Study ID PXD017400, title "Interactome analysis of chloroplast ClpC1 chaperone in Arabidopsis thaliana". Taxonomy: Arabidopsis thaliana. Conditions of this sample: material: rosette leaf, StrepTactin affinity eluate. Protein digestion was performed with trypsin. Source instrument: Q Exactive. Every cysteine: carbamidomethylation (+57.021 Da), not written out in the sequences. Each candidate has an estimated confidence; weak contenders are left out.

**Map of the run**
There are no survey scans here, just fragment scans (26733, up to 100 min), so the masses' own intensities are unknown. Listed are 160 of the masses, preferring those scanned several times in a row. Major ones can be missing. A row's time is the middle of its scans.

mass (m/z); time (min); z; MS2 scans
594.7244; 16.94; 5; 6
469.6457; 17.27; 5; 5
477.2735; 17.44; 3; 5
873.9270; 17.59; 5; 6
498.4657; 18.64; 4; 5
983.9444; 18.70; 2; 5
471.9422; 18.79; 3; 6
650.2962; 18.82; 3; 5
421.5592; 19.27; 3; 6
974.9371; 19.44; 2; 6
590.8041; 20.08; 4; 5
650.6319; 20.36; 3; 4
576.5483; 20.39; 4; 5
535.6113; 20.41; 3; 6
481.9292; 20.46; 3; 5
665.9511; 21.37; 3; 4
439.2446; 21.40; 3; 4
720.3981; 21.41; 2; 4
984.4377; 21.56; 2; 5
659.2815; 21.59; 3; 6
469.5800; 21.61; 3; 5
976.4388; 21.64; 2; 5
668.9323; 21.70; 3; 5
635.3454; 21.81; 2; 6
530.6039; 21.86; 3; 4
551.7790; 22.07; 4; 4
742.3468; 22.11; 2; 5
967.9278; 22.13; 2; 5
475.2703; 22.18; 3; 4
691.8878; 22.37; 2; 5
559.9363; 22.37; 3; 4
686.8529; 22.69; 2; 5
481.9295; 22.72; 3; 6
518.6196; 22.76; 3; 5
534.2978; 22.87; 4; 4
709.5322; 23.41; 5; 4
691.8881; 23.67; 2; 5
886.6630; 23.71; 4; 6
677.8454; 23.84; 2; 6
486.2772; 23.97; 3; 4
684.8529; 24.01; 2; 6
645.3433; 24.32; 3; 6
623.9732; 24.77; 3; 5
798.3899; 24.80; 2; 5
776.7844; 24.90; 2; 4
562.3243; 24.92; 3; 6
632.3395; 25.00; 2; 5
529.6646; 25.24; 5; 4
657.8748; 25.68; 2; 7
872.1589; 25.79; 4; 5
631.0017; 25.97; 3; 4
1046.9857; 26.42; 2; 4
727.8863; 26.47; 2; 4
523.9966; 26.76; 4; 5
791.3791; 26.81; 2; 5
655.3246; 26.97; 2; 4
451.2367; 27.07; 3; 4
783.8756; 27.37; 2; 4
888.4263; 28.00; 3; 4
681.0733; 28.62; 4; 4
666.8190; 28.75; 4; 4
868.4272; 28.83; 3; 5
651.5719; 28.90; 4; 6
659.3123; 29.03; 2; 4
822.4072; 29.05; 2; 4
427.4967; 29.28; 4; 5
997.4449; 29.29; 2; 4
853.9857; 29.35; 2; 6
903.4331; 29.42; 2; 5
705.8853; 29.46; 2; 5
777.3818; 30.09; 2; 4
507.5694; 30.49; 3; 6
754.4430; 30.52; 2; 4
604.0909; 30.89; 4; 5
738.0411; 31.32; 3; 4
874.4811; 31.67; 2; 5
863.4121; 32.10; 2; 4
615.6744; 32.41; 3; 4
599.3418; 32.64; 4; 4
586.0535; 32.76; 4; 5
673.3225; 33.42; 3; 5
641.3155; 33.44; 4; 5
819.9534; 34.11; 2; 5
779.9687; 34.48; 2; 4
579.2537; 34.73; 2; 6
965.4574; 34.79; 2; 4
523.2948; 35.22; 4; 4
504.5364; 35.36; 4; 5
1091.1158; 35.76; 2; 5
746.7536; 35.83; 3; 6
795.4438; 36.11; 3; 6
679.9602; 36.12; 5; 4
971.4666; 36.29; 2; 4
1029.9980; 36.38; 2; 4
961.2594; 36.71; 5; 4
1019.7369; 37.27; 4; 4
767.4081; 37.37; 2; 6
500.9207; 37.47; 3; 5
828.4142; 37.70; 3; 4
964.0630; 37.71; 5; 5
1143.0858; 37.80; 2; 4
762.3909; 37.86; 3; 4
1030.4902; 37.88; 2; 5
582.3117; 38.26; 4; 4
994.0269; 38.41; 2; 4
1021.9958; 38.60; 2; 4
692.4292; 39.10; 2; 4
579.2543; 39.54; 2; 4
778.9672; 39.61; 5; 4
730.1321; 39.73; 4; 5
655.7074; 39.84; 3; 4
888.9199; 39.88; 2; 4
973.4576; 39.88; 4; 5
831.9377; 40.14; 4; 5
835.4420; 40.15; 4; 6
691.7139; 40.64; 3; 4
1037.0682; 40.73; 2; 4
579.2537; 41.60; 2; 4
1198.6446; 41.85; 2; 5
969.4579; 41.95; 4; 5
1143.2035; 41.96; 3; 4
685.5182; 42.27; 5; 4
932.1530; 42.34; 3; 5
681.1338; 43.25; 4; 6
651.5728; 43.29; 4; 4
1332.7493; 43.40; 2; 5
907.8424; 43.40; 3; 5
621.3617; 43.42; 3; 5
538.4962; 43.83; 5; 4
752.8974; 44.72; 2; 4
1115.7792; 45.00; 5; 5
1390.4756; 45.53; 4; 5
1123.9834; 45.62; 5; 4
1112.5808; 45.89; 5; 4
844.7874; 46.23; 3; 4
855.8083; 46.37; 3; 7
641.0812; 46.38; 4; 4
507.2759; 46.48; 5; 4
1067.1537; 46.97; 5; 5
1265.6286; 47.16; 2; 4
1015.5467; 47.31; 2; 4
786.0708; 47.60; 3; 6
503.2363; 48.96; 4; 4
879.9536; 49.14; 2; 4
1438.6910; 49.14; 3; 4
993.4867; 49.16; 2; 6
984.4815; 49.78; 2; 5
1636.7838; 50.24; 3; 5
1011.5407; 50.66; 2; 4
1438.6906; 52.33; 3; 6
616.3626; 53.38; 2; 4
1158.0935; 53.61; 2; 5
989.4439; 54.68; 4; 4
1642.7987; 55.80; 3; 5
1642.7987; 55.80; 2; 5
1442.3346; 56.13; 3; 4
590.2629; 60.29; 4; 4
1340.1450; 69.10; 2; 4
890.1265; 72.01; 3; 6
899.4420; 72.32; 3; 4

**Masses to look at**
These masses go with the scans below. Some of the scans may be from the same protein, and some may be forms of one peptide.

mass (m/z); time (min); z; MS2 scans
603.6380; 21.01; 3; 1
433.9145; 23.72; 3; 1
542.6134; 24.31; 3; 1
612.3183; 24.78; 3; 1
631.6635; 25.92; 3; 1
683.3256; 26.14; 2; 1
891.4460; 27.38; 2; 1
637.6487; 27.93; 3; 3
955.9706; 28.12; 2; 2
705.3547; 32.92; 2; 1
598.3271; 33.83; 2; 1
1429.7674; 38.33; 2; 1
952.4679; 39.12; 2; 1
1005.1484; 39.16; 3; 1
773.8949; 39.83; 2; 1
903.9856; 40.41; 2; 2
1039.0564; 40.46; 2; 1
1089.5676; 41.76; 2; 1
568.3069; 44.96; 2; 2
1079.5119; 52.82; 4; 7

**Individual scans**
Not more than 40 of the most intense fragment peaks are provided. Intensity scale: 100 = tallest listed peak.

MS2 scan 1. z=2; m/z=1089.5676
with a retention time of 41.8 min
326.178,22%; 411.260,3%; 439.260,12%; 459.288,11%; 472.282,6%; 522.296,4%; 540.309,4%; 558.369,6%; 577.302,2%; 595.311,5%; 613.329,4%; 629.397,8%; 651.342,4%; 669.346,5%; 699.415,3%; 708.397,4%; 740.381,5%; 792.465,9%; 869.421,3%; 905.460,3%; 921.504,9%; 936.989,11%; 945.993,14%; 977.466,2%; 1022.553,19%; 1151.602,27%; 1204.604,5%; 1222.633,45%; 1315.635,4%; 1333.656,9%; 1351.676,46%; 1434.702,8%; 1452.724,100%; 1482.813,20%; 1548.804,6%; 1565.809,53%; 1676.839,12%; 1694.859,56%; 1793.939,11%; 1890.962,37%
Top hit: SSLPVELTEAETEYAVNVVK
Reliability: very high
Peak annotations:
326.178,22% n/a; 411.260,3% n/a; 439.260,12% n/a; 459.288,11% y4; 472.282,6% n/a; 522.296,4% n/a; 540.309,4% n/a; 558.369,6% y5; 577.302,2% n/a; 595.311,5% b6-H2O; 613.329,4% b6; 629.397,8% y6; 651.342,4% n/a; 669.346,5% int. PVELTE; 699.415,3% n/a; 708.397,4% b7-H2O; 740.381,5% n/a; 792.465,9% y7; 869.421,3% n/a; 905.460,3% n/a; 921.504,9% y8; 936.989,11% y17-H2O 2+; 945.993,14% y17 2+; 977.466,2% n/a; 1022.553,19% y9; 1151.602,27% y10; 1204.604,5% y11-H2O; 1222.633,45% y11; 1315.635,4% n/a; 1333.656,9% y12-H2O; 1351.676,46% y12; 1434.702,8% y13-H2O; 1452.724,100% y13; 1482.813,20% n/a; 1548.804,6% y14-NH3; 1565.809,53% y14; 1676.839,12% y15-H2O; 1694.859,56% y15; 1793.939,11% y16; 1890.962,37% y17

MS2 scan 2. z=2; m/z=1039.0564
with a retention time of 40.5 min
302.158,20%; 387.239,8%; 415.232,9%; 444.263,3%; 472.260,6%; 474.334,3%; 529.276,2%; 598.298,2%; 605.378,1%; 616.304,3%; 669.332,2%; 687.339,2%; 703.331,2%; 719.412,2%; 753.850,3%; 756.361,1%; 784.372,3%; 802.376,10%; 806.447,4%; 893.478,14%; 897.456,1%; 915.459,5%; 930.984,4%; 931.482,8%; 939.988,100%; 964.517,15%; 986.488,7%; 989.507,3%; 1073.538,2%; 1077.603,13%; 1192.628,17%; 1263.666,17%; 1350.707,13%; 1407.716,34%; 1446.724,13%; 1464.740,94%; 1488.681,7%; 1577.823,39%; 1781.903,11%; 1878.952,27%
Top hit: VVPGFLGGSADLASSNMTLLK
Reliability: very high
Peak annotations:
302.158,20% n/a; 387.239,8% n/a; 415.232,9% int. PGFL; 444.263,3% n/a; 472.260,6% int. PGFLG; 474.334,3% y4; 529.276,2% int. PGFLGG; 598.298,2% n/a; 605.378,1% y5; 616.304,3% n/a; 669.332,2% n/a; 687.339,2% n/a; 703.331,2% n/a; 719.412,2% y6; 753.850,3% n/a; 756.361,1% n/a; 784.372,3% n/a; 802.376,10% n/a; 806.447,4% y7; 893.478,14% y8; 897.456,1% n/a; 915.459,5% n/a; 930.984,4% y19-H2O 2+; 931.482,8% y19-NH3 2+; 939.988,100% y19 2+; 964.517,15% y9; 986.488,7% n/a; 989.507,3% n/a; 1073.538,2% n/a; 1077.603,13% y10; 1192.628,17% y11; 1263.666,17% y12; 1350.707,13% y13; 1407.716,34% y14; 1446.724,13% y15-H2O; 1464.740,94% y15; 1488.681,7% n/a; 1577.823,39% y16; 1781.903,11% y18; 1878.952,27% y19

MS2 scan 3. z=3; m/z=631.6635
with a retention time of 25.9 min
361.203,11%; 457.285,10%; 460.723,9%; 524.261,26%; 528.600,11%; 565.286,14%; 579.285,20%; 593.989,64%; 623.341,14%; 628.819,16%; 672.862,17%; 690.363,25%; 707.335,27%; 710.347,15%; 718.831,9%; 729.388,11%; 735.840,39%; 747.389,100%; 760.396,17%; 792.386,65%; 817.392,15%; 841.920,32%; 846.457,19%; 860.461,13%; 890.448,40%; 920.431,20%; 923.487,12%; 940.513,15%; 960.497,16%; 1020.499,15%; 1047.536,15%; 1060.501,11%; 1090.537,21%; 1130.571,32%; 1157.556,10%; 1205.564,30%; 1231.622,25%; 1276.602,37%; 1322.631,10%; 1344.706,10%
Top hit: IPVLGHADGICHVYVDK
Reliability: very high
Peak annotations:
361.203,11% n/a; 457.285,10% n/a; 460.723,9% y7 2+; 524.261,26% n/a; 528.600,11% n/a; 565.286,14% n/a; 579.285,20% n/a; 593.989,64% n/a; 623.341,14% y5; 628.819,16% n/a; 672.862,17% n/a; 690.363,25% n/a; 707.335,27% y12 2+; 710.347,15% n/a; 718.831,9% n/a; 729.388,11% n/a; 735.840,39% y13 2+; 747.389,100% n/a; 760.396,17% y6; 792.386,65% y14 2+; 817.392,15% n/a; 841.920,32% y15 2+; 846.457,19% n/a; 860.461,13% b9; 890.448,40% y16 2+; 920.431,20% y7; 923.487,12% n/a; 940.513,15% n/a; 960.497,16% n/a; 1020.499,15% n/a; 1047.536,15% n/a; 1060.501,11% n/a; 1090.537,21% y9; 1130.571,32% n/a; 1157.556,10% n/a; 1205.564,30% y10; 1231.622,25% n/a; 1276.602,37% y11; 1322.631,10% n/a; 1344.706,10% n/a

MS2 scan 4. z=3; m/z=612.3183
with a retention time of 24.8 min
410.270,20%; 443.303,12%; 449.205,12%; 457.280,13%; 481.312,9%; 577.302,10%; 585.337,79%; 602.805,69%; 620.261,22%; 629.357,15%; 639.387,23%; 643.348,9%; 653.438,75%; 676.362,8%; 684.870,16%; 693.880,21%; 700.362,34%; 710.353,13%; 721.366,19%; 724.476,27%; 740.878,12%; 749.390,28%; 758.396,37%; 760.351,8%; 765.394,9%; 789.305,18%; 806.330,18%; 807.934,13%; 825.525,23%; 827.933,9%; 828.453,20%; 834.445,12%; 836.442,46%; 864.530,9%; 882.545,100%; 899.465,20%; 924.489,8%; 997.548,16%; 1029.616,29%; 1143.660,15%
Top hit: YGVEENNFGTAPLKAPK
Reliability: very high
Peak annotations:
410.270,20% n/a; 443.303,12% y4; 449.205,12% b4; 457.280,13% n/a; 481.312,9% n/a; 577.302,10% n/a; 585.337,79% n/a; 602.805,69% n/a; 620.261,22% n/a; 629.357,15% y12 2+; 639.387,23% n/a; 643.348,9% n/a; 653.438,75% y6; 676.362,8% n/a; 684.870,16% y13-H2O 2+; 693.880,21% y13 2+; 700.362,34% n/a; 710.353,13% n/a; 721.366,19% n/a; 724.476,27% y7; 740.878,12% n/a; 749.390,28% y14-H2O 2+; 758.396,37% y14 2+; 760.351,8% n/a; 765.394,9% n/a; 789.305,18% b7-NH3; 806.330,18% b7; 807.934,13% y15 2+; 825.525,23% y8; 827.933,9% y16-NH3 2+; 828.453,20% n/a; 834.445,12% n/a; 836.442,46% y16 2+; 864.530,9% y9-H2O; 882.545,100% y9; 899.465,20% n/a; 924.489,8% n/a; 997.548,16% n/a; 1029.616,29% y10; 1143.660,15% y11

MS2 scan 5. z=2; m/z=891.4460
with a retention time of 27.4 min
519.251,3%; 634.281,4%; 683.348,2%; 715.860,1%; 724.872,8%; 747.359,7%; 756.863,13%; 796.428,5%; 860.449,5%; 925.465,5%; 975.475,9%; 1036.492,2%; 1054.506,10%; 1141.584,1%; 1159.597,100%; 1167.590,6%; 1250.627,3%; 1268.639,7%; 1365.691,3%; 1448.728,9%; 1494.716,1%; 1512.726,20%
Top hit: no peptide assigned

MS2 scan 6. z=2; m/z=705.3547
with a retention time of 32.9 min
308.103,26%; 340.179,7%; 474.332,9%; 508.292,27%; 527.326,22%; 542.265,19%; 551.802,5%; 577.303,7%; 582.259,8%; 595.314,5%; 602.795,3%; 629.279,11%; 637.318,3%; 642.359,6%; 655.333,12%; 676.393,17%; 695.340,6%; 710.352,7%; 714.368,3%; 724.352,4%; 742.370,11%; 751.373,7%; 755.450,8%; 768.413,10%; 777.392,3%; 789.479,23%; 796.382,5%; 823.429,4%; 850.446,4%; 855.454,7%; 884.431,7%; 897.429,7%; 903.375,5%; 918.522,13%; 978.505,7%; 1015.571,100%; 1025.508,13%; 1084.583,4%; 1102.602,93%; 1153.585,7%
Top hit: FCSPELSDIITK
Reliability: very high
Peak annotations:
308.103,26% b2; 340.179,7% n/a; 474.332,9% y4; 508.292,27% y9 2+; 527.326,22% n/a; 542.265,19% n/a; 551.802,5% y10 2+; 577.303,7% n/a; 582.259,8% n/a; 595.314,5% n/a; 602.795,3% n/a; 629.279,11% n/a; 637.318,3% n/a; 642.359,6% n/a; 655.333,12% int. PELSDI; 676.393,17% y6; 695.340,6% n/a; 710.352,7% n/a; 714.368,3% n/a; 724.352,4% n/a; 742.370,11% n/a; 751.373,7% n/a; 755.450,8% n/a; 768.413,10% n/a; 777.392,3% n/a; 789.479,23% y7; 796.382,5% n/a; 823.429,4% n/a; 850.446,4% n/a; 855.454,7% n/a; 884.431,7% n/a; 897.429,7% n/a; 903.375,5% n/a; 918.522,13% y8; 978.505,7% n/a; 1015.571,100% y9; 1025.508,13% n/a; 1084.583,4% y10-H2O; 1102.602,93% y10; 1153.585,7% n/a

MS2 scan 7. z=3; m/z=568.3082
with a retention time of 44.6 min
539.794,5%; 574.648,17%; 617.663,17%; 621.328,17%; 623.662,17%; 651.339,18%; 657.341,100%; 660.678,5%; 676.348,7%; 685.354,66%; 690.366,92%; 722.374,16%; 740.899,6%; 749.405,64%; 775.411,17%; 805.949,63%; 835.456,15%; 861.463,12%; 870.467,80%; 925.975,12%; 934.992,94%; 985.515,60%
Top hit: unassigned

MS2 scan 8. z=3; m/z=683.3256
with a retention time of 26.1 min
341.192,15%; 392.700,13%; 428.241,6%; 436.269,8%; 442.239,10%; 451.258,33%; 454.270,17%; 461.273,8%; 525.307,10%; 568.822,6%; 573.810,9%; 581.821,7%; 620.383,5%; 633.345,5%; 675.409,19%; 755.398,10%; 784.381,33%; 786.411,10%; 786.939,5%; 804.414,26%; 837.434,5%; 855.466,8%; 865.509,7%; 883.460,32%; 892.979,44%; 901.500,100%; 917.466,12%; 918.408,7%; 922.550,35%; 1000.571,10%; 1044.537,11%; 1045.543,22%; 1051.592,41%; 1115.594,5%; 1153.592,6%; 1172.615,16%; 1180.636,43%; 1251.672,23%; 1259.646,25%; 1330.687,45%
Top hit: no reliable match

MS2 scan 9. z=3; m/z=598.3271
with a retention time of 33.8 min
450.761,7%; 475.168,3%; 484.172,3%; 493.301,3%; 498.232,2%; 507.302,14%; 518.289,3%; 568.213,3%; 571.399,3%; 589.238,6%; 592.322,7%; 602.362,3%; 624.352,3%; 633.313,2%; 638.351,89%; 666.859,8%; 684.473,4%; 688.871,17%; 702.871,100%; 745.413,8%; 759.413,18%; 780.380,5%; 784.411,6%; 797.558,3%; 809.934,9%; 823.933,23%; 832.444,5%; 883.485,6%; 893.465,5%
Top hit: RRPYS(fo)VILFDEIEK
Reliability: low
Other candidates: (fo)-RRPYSVILFDEIEK, very low
The site of the modification is ambiguous.
Peak annotations under the best match:
450.761,7% b7 2+; 475.168,3% n/a; 484.172,3% n/a; 493.301,3% n/a; 498.232,2% n/a; 507.302,14% b8 2+; 518.289,3% y4; 568.213,3% n/a; 571.399,3% n/a; 589.238,6% n/a; 592.322,7% precursor-H2O 3+; 602.362,3% n/a; 624.352,3% n/a; 633.313,2% y5; 638.351,89% b10 2+; 666.859,8% n/a; 684.473,4% n/a; 688.871,17% n/a; 702.871,100% b11 2+; 745.413,8% n/a; 759.413,18% b12 2+; 780.380,5% y6; 784.411,6% n/a; 797.558,3% n/a; 809.934,9% y13-H2O 2+; 823.933,23% b13 2+; 832.444,5% n/a; 883.485,6% b7-NH3; 893.465,5% y7

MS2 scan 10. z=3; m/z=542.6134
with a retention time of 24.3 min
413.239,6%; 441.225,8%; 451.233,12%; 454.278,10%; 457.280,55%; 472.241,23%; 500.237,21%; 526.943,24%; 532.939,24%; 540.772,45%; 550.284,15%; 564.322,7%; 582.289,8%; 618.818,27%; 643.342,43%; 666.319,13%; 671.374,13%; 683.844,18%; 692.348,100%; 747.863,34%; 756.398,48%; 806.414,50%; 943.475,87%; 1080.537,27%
Top hit: LEFGVHHNQIFER
Reliability: very high
Peak annotations:
413.239,6% n/a; 441.225,8% int. FGVH; 451.233,12% y3; 454.278,10% n/a; 457.280,55% n/a; 472.241,23% y7 2+; 500.237,21% n/a; 526.943,24% n/a; 532.939,24% n/a; 540.772,45% y8 2+; 550.284,15% n/a; 564.322,7% y4; 582.289,8% n/a; 618.818,27% y10 2+; 643.342,43% n/a; 666.319,13% n/a; 671.374,13% n/a; 683.844,18% y11-NH3 2+; 692.348,100% y11 2+; 747.863,34% y12-H2O 2+; 756.398,48% n/a; 806.414,50% y6; 943.475,87% y7; 1080.537,27% y8

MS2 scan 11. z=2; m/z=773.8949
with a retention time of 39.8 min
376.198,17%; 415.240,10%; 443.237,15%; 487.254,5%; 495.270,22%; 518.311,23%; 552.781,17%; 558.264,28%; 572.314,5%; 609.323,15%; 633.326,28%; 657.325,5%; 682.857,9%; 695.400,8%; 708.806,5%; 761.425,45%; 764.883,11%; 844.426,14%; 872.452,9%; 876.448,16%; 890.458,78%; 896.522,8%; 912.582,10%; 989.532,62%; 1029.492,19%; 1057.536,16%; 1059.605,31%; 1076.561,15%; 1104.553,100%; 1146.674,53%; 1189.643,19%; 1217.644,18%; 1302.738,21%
Top hit: (pyro)-QAFLDVEKDLTER
Reliability: very high
Peak annotations:
376.198,17% n/a; 415.240,10% n/a; 443.237,15% b4; 487.254,5% n/a; 495.270,22% y8 2+; 518.311,23% n/a; 552.781,17% y9 2+; 558.264,28% b5; 572.314,5% n/a; 609.323,15% y10 2+; 633.326,28% y5; 657.325,5% b6; 682.857,9% y11 2+; 695.400,8% n/a; 708.806,5% n/a; 761.425,45% y6; 764.883,11% precursor-H2O 2+; 844.426,14% n/a; 872.452,9% y7-H2O; 876.448,16% n/a; 890.458,78% y7; 896.522,8% n/a; 912.582,10% n/a; 989.532,62% y8; 1029.492,19% b9; 1057.536,16% n/a; 1059.605,31% n/a; 1076.561,15% n/a; 1104.553,100% y9; 1146.674,53% n/a; 1189.643,19% n/a; 1217.644,18% y10; 1302.738,21% n/a

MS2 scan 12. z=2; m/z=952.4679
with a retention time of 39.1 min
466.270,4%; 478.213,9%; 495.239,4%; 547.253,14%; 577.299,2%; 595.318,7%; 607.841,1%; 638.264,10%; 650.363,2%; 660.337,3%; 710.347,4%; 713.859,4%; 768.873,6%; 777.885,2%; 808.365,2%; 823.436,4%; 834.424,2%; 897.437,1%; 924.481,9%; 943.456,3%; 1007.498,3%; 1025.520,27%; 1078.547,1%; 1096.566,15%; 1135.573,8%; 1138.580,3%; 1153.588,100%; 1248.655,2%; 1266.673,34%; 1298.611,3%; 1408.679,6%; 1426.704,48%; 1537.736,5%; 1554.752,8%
Top hit: GELRCIGATTLDEYRK plus a sodium ion in place of a proton (+21.982 Da), site not determined
Reliability: high
Peak annotations:
466.270,4% y3; 478.213,9% n/a; 495.239,4% n/a; 547.253,14% n/a; 577.299,2% y10 2+; 595.318,7% y4; 607.841,1% n/a; 638.264,10% b5; 650.363,2% n/a; 660.337,3% n/a; 710.347,4% y5; 713.859,4% y12 2+; 768.873,6% n/a; 777.885,2% n/a; 808.365,2% b7; 823.436,4% y6; 834.424,2% n/a; 897.437,1% n/a; 924.481,9% y7; 943.456,3% precursor-H2O 2+; 1007.498,3% y8-H2O; 1025.520,27% y8; 1078.547,1% y9-H2O; 1096.566,15% y9; 1135.573,8% y10-H2O; 1138.580,3% n/a; 1153.588,100% y10; 1248.655,2% y11-H2O; 1266.673,34% y11; 1298.611,3% n/a; 1408.679,6% y12-H2O; 1426.704,48% y12; 1537.736,5% n/a; 1554.752,8% n/a

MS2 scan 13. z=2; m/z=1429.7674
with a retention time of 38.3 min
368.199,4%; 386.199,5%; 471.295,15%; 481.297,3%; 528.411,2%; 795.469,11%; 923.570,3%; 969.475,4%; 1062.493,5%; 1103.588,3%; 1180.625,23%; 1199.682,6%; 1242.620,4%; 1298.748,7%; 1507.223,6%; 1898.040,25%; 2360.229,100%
Top hit: ALNSLPYDSPGQAFVVFEKPAGVPAVGK
Reliability: high
Peak annotations:
368.199,4% b4-H2O; 386.199,5% b4; 471.295,15% y5; 481.297,3% n/a; 528.411,2% n/a; 795.469,11% y9; 923.570,3% y10; 969.475,4% n/a; 1062.493,5% n/a; 1103.588,3% n/a; 1180.625,23% y23 2+; 1199.682,6% y12; 1242.620,4% n/a; 1298.748,7% y13; 1507.223,6% n/a; 1898.040,25% y19; 2360.229,100% y23

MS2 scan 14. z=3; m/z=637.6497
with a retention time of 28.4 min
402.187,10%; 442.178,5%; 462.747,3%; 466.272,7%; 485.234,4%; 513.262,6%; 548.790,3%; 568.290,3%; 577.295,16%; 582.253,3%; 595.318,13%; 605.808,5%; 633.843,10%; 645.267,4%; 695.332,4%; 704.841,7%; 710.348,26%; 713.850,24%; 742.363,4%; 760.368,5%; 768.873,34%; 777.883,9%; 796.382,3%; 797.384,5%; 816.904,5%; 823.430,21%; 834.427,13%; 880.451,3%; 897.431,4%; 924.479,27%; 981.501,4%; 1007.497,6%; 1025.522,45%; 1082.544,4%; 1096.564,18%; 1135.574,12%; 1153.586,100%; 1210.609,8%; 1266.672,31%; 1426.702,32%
Top hit: NIESKEGQGEEYIKMR
Reliability: high
Peak annotations:
402.187,10% n/a; 442.178,5% n/a; 462.747,3% n/a; 466.272,7% n/a; 485.234,4% n/a; 513.262,6% y8 2+; 548.790,3% n/a; 568.290,3% y9-H2O 2+; 577.295,16% y9 2+; 582.253,3% n/a; 595.318,13% n/a; 605.808,5% y10 2+; 633.843,10% n/a; 645.267,4% n/a; 695.332,4% n/a; 704.841,7% n/a; 710.348,26% n/a; 713.850,24% n/a; 742.363,4% n/a; 760.368,5% n/a; 768.873,34% n/a; 777.883,9% y13 2+; 796.382,3% n/a; 797.384,5% n/a; 816.904,5% n/a; 823.430,21% n/a; 834.427,13% n/a; 880.451,3% n/a; 897.431,4% n/a; 924.479,27% n/a; 981.501,4% n/a; 1007.497,6% y8-H2O; 1025.522,45% y8; 1082.544,4% n/a; 1096.564,18% n/a; 1135.574,12% y9-H2O; 1153.586,100% y9; 1210.609,8% y10; 1266.672,31% n/a; 1426.702,32% n/a

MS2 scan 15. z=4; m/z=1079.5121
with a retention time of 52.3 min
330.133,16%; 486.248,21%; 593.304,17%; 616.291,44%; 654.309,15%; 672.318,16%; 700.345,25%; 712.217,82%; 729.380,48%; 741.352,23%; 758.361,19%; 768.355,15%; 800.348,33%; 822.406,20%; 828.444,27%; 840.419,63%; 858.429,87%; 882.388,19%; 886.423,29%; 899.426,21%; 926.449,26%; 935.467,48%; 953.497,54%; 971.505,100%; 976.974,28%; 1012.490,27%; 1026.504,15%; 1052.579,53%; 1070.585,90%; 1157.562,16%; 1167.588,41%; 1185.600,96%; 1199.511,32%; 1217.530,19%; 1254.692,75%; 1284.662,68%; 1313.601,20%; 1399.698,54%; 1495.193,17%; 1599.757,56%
Top hit: unassigned

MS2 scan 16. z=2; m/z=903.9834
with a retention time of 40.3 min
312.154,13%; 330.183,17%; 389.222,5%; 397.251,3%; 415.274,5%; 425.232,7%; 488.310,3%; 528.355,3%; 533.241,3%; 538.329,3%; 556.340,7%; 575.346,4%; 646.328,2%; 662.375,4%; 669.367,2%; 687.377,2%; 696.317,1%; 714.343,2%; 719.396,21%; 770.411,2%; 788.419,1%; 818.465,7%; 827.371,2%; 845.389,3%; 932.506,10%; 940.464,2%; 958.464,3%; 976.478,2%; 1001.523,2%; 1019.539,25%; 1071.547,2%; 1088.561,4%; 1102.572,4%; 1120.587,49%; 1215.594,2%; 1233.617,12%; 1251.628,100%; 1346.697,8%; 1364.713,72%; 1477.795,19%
Top hit: no peptide assigned
Several fragments fit a peptide of similar m/z: NTLLIMTSNVGSSVIEK, charge 2, m/z 903.49; its peaks: y4 488.310, y6 662.375, y7 719.396, y8 818.465, y9 932.506, y10 1019.539, y11 1120.587, y12 1251.628, y13 1364.713, y14 1477.795

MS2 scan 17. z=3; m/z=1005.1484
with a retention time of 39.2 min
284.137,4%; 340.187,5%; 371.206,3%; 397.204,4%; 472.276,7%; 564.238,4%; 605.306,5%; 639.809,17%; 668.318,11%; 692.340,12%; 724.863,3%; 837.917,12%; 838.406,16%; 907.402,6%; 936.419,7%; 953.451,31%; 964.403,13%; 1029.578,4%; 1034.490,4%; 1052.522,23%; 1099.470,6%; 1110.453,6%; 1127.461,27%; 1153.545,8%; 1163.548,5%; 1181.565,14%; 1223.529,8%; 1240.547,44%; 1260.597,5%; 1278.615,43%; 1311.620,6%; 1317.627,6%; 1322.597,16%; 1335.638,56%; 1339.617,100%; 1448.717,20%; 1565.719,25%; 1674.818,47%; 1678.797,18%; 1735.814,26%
Top hit: WFDTNYHYIVPELGPEVNFSYASHK
Reliability: very high
Peak annotations:
284.137,4% n/a; 340.187,5% int. PEL; 371.206,3% y3; 397.204,4% n/a; 472.276,7% n/a; 564.238,4% b8 2+; 605.306,5% y5; 639.809,17% y11 2+; 668.318,11% y12 2+; 692.340,12% y6; 724.863,3% y13 2+; 837.917,12% y15 2+; 838.406,16% n/a; 907.402,6% n/a; 936.419,7% y8-NH3; 953.451,31% y8; 964.403,13% b7; 1029.578,4% n/a; 1034.490,4% n/a; 1052.522,23% y9; 1099.470,6% a8; 1110.453,6% n/a; 1127.461,27% b8; 1153.545,8% n/a; 1163.548,5% y10-H2O; 1181.565,14% y10; 1223.529,8% b9-NH3; 1240.547,44% b9; 1260.597,5% y11-H2O; 1278.615,43% y11; 1311.620,6% a10; 1317.627,6% y12-H2O; 1322.597,16% b10-NH3; 1335.638,56% y12; 1339.617,100% b10; 1448.717,20% y13; 1565.719,25% b12; 1674.818,47% y15; 1678.797,18% b13; 1735.814,26% b14

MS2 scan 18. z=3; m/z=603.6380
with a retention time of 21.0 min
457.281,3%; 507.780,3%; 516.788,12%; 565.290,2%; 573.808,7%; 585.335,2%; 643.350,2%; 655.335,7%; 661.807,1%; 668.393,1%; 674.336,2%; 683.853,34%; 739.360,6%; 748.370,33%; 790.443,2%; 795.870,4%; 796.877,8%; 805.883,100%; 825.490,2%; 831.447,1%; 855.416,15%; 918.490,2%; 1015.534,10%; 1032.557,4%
Top hit: VVDEQHKHCSPRFK(ac)
Reliability: low
Other candidates: VVDEQHK(ac)HCSPRFK, very low
The site of the modification is ambiguous.
Peak annotations under the best match:
457.281,3% n/a; 507.780,3% n/a; 516.788,12% n/a; 565.290,2% n/a; 573.808,7% n/a; 585.335,2% n/a; 643.350,2% n/a; 655.335,7% n/a; 661.807,1% n/a; 668.393,1% n/a; 674.336,2% n/a; 683.853,34% y10 2+; 739.360,6% y11-H2O 2+; 748.370,33% y11 2+; 790.443,2% n/a; 795.870,4% n/a; 796.877,8% y12-H2O 2+; 805.883,100% y12 2+; 825.490,2% n/a; 831.447,1% n/a; 855.416,15% y13 2+; 918.490,2% n/a; 1015.534,10% n/a; 1032.557,4% n/a

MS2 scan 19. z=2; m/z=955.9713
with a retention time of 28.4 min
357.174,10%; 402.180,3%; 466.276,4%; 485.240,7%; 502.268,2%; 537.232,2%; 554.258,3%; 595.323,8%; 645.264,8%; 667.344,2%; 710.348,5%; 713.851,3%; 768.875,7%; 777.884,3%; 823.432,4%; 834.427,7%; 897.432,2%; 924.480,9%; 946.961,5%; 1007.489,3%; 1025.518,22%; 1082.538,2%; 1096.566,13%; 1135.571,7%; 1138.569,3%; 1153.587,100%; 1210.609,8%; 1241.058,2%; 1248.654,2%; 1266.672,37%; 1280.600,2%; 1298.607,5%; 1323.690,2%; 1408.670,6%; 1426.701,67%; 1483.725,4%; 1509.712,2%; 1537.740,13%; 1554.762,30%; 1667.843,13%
Same neutral mass as scan 14, in a different charge state and at about the same time. The peaks in common include scan 14's y8, y9, y10 and y13 2+.
Top hit: NIESKEGQGEEYIKMR
Reliability: high
Peak annotations:
357.174,10% b3; 402.180,3% n/a; 466.276,4% n/a; 485.240,7% n/a; 502.268,2% n/a; 537.232,2% n/a; 554.258,3% n/a; 595.323,8% n/a; 645.264,8% n/a; 667.344,2% n/a; 710.348,5% n/a; 713.851,3% n/a; 768.875,7% y13-H2O 2+; 777.884,3% y13 2+; 823.432,4% n/a; 834.427,7% n/a; 897.432,2% n/a; 924.480,9% n/a; 946.961,5% precursor-H2O 2+; 1007.489,3% y8-H2O; 1025.518,22% y8; 1082.538,2% n/a; 1096.566,13% n/a; 1135.571,7% y9-H2O; 1138.569,3% n/a; 1153.587,100% y9; 1210.609,8% y10; 1241.058,2% n/a; 1248.654,2% n/a; 1266.672,37% n/a; 1280.600,2% n/a; 1298.607,5% n/a; 1323.690,2% n/a; 1408.670,6% n/a; 1426.701,67% n/a; 1483.725,4% n/a; 1509.712,2% n/a; 1537.740,13% y13-NH3; 1554.762,30% y13; 1667.843,13% n/a

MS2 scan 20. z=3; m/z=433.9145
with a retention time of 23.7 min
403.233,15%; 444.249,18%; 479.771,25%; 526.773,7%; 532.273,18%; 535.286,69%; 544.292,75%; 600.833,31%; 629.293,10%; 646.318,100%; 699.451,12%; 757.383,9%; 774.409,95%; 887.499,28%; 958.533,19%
Top hit: VIEAIKNELDR
Reliability: very high
Peak annotations:
403.233,15% y3; 444.249,18% y7 2+; 479.771,25% y8 2+; 526.773,7% n/a; 532.273,18% y4; 535.286,69% y9-H2O 2+; 544.292,75% y9 2+; 600.833,31% y10 2+; 629.293,10% y5-NH3; 646.318,100% y5; 699.451,12% n/a; 757.383,9% y6-NH3; 774.409,95% y6; 887.499,28% y7; 958.533,19% y8

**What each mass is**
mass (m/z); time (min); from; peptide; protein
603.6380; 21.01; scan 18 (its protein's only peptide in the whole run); VVDEQHKHCSPRFK(ac) (only a guess); non-specific serine/threonine protein kinase (A0A654G643), if the peptide is right (rests on one peptide)
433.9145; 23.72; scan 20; VIEAIKNELDR; At3g02060
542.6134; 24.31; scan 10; LEFGVHHNQIFER; TRS130
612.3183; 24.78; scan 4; YGVEENNFGTAPLKAPK; SEC31B
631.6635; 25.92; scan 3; IPVLGHADGICHVYVDK; P5CSA (or a close relative)
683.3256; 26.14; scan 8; unknown; -
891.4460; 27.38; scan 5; unknown; -
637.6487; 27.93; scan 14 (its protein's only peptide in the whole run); NIESKEGQGEEYIKMR; Uncharacterized protein (Q56X70) (rests on one peptide)
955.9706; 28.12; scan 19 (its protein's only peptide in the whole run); NIESKEGQGEEYIKMR; Uncharacterized protein (Q56X70) (rests on one peptide)
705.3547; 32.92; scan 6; FCSPELSDIITK; PHS2
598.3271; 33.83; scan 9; RRPYS(fo)VILFDEIEK (uncertain); CLPB3, if the peptide is right
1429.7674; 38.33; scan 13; ALNSLPYDSPGQAFVVFEKPAGVPAVGK; At4g34450
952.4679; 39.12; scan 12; GELRCIGATTLDEYRK, carrying a sodium ion in place of a proton (+21.982 Da) at an undetermined site; CLPB3
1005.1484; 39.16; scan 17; WFDTNYHYIVPELGPEVNFSYASHK; MS1
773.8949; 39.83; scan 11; (pyro)-QAFLDVEKDLTER; At3g02060
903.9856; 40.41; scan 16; unknown; -
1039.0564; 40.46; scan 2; VVPGFLGGSADLASSNMTLLK; TKL-1
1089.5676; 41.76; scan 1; SSLPVELTEAETEYAVNVVK; At4g34450
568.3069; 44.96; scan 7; unknown; -
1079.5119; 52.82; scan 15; unknown; -

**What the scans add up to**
- Scans 1 and 13: 2 peptides of Coatomer subunit gamma (At4g34450, Q0WW26). These scans cover residues 641-660 and 704-731 of its 886 residues.
- Scans 11 and 20: 2 peptides of ATP-dependent DNA helicase At3g02060, chloroplastic (At3g02060, F4JFJ3). These scans cover residues 276-288 and 469-479 of its 823 residues.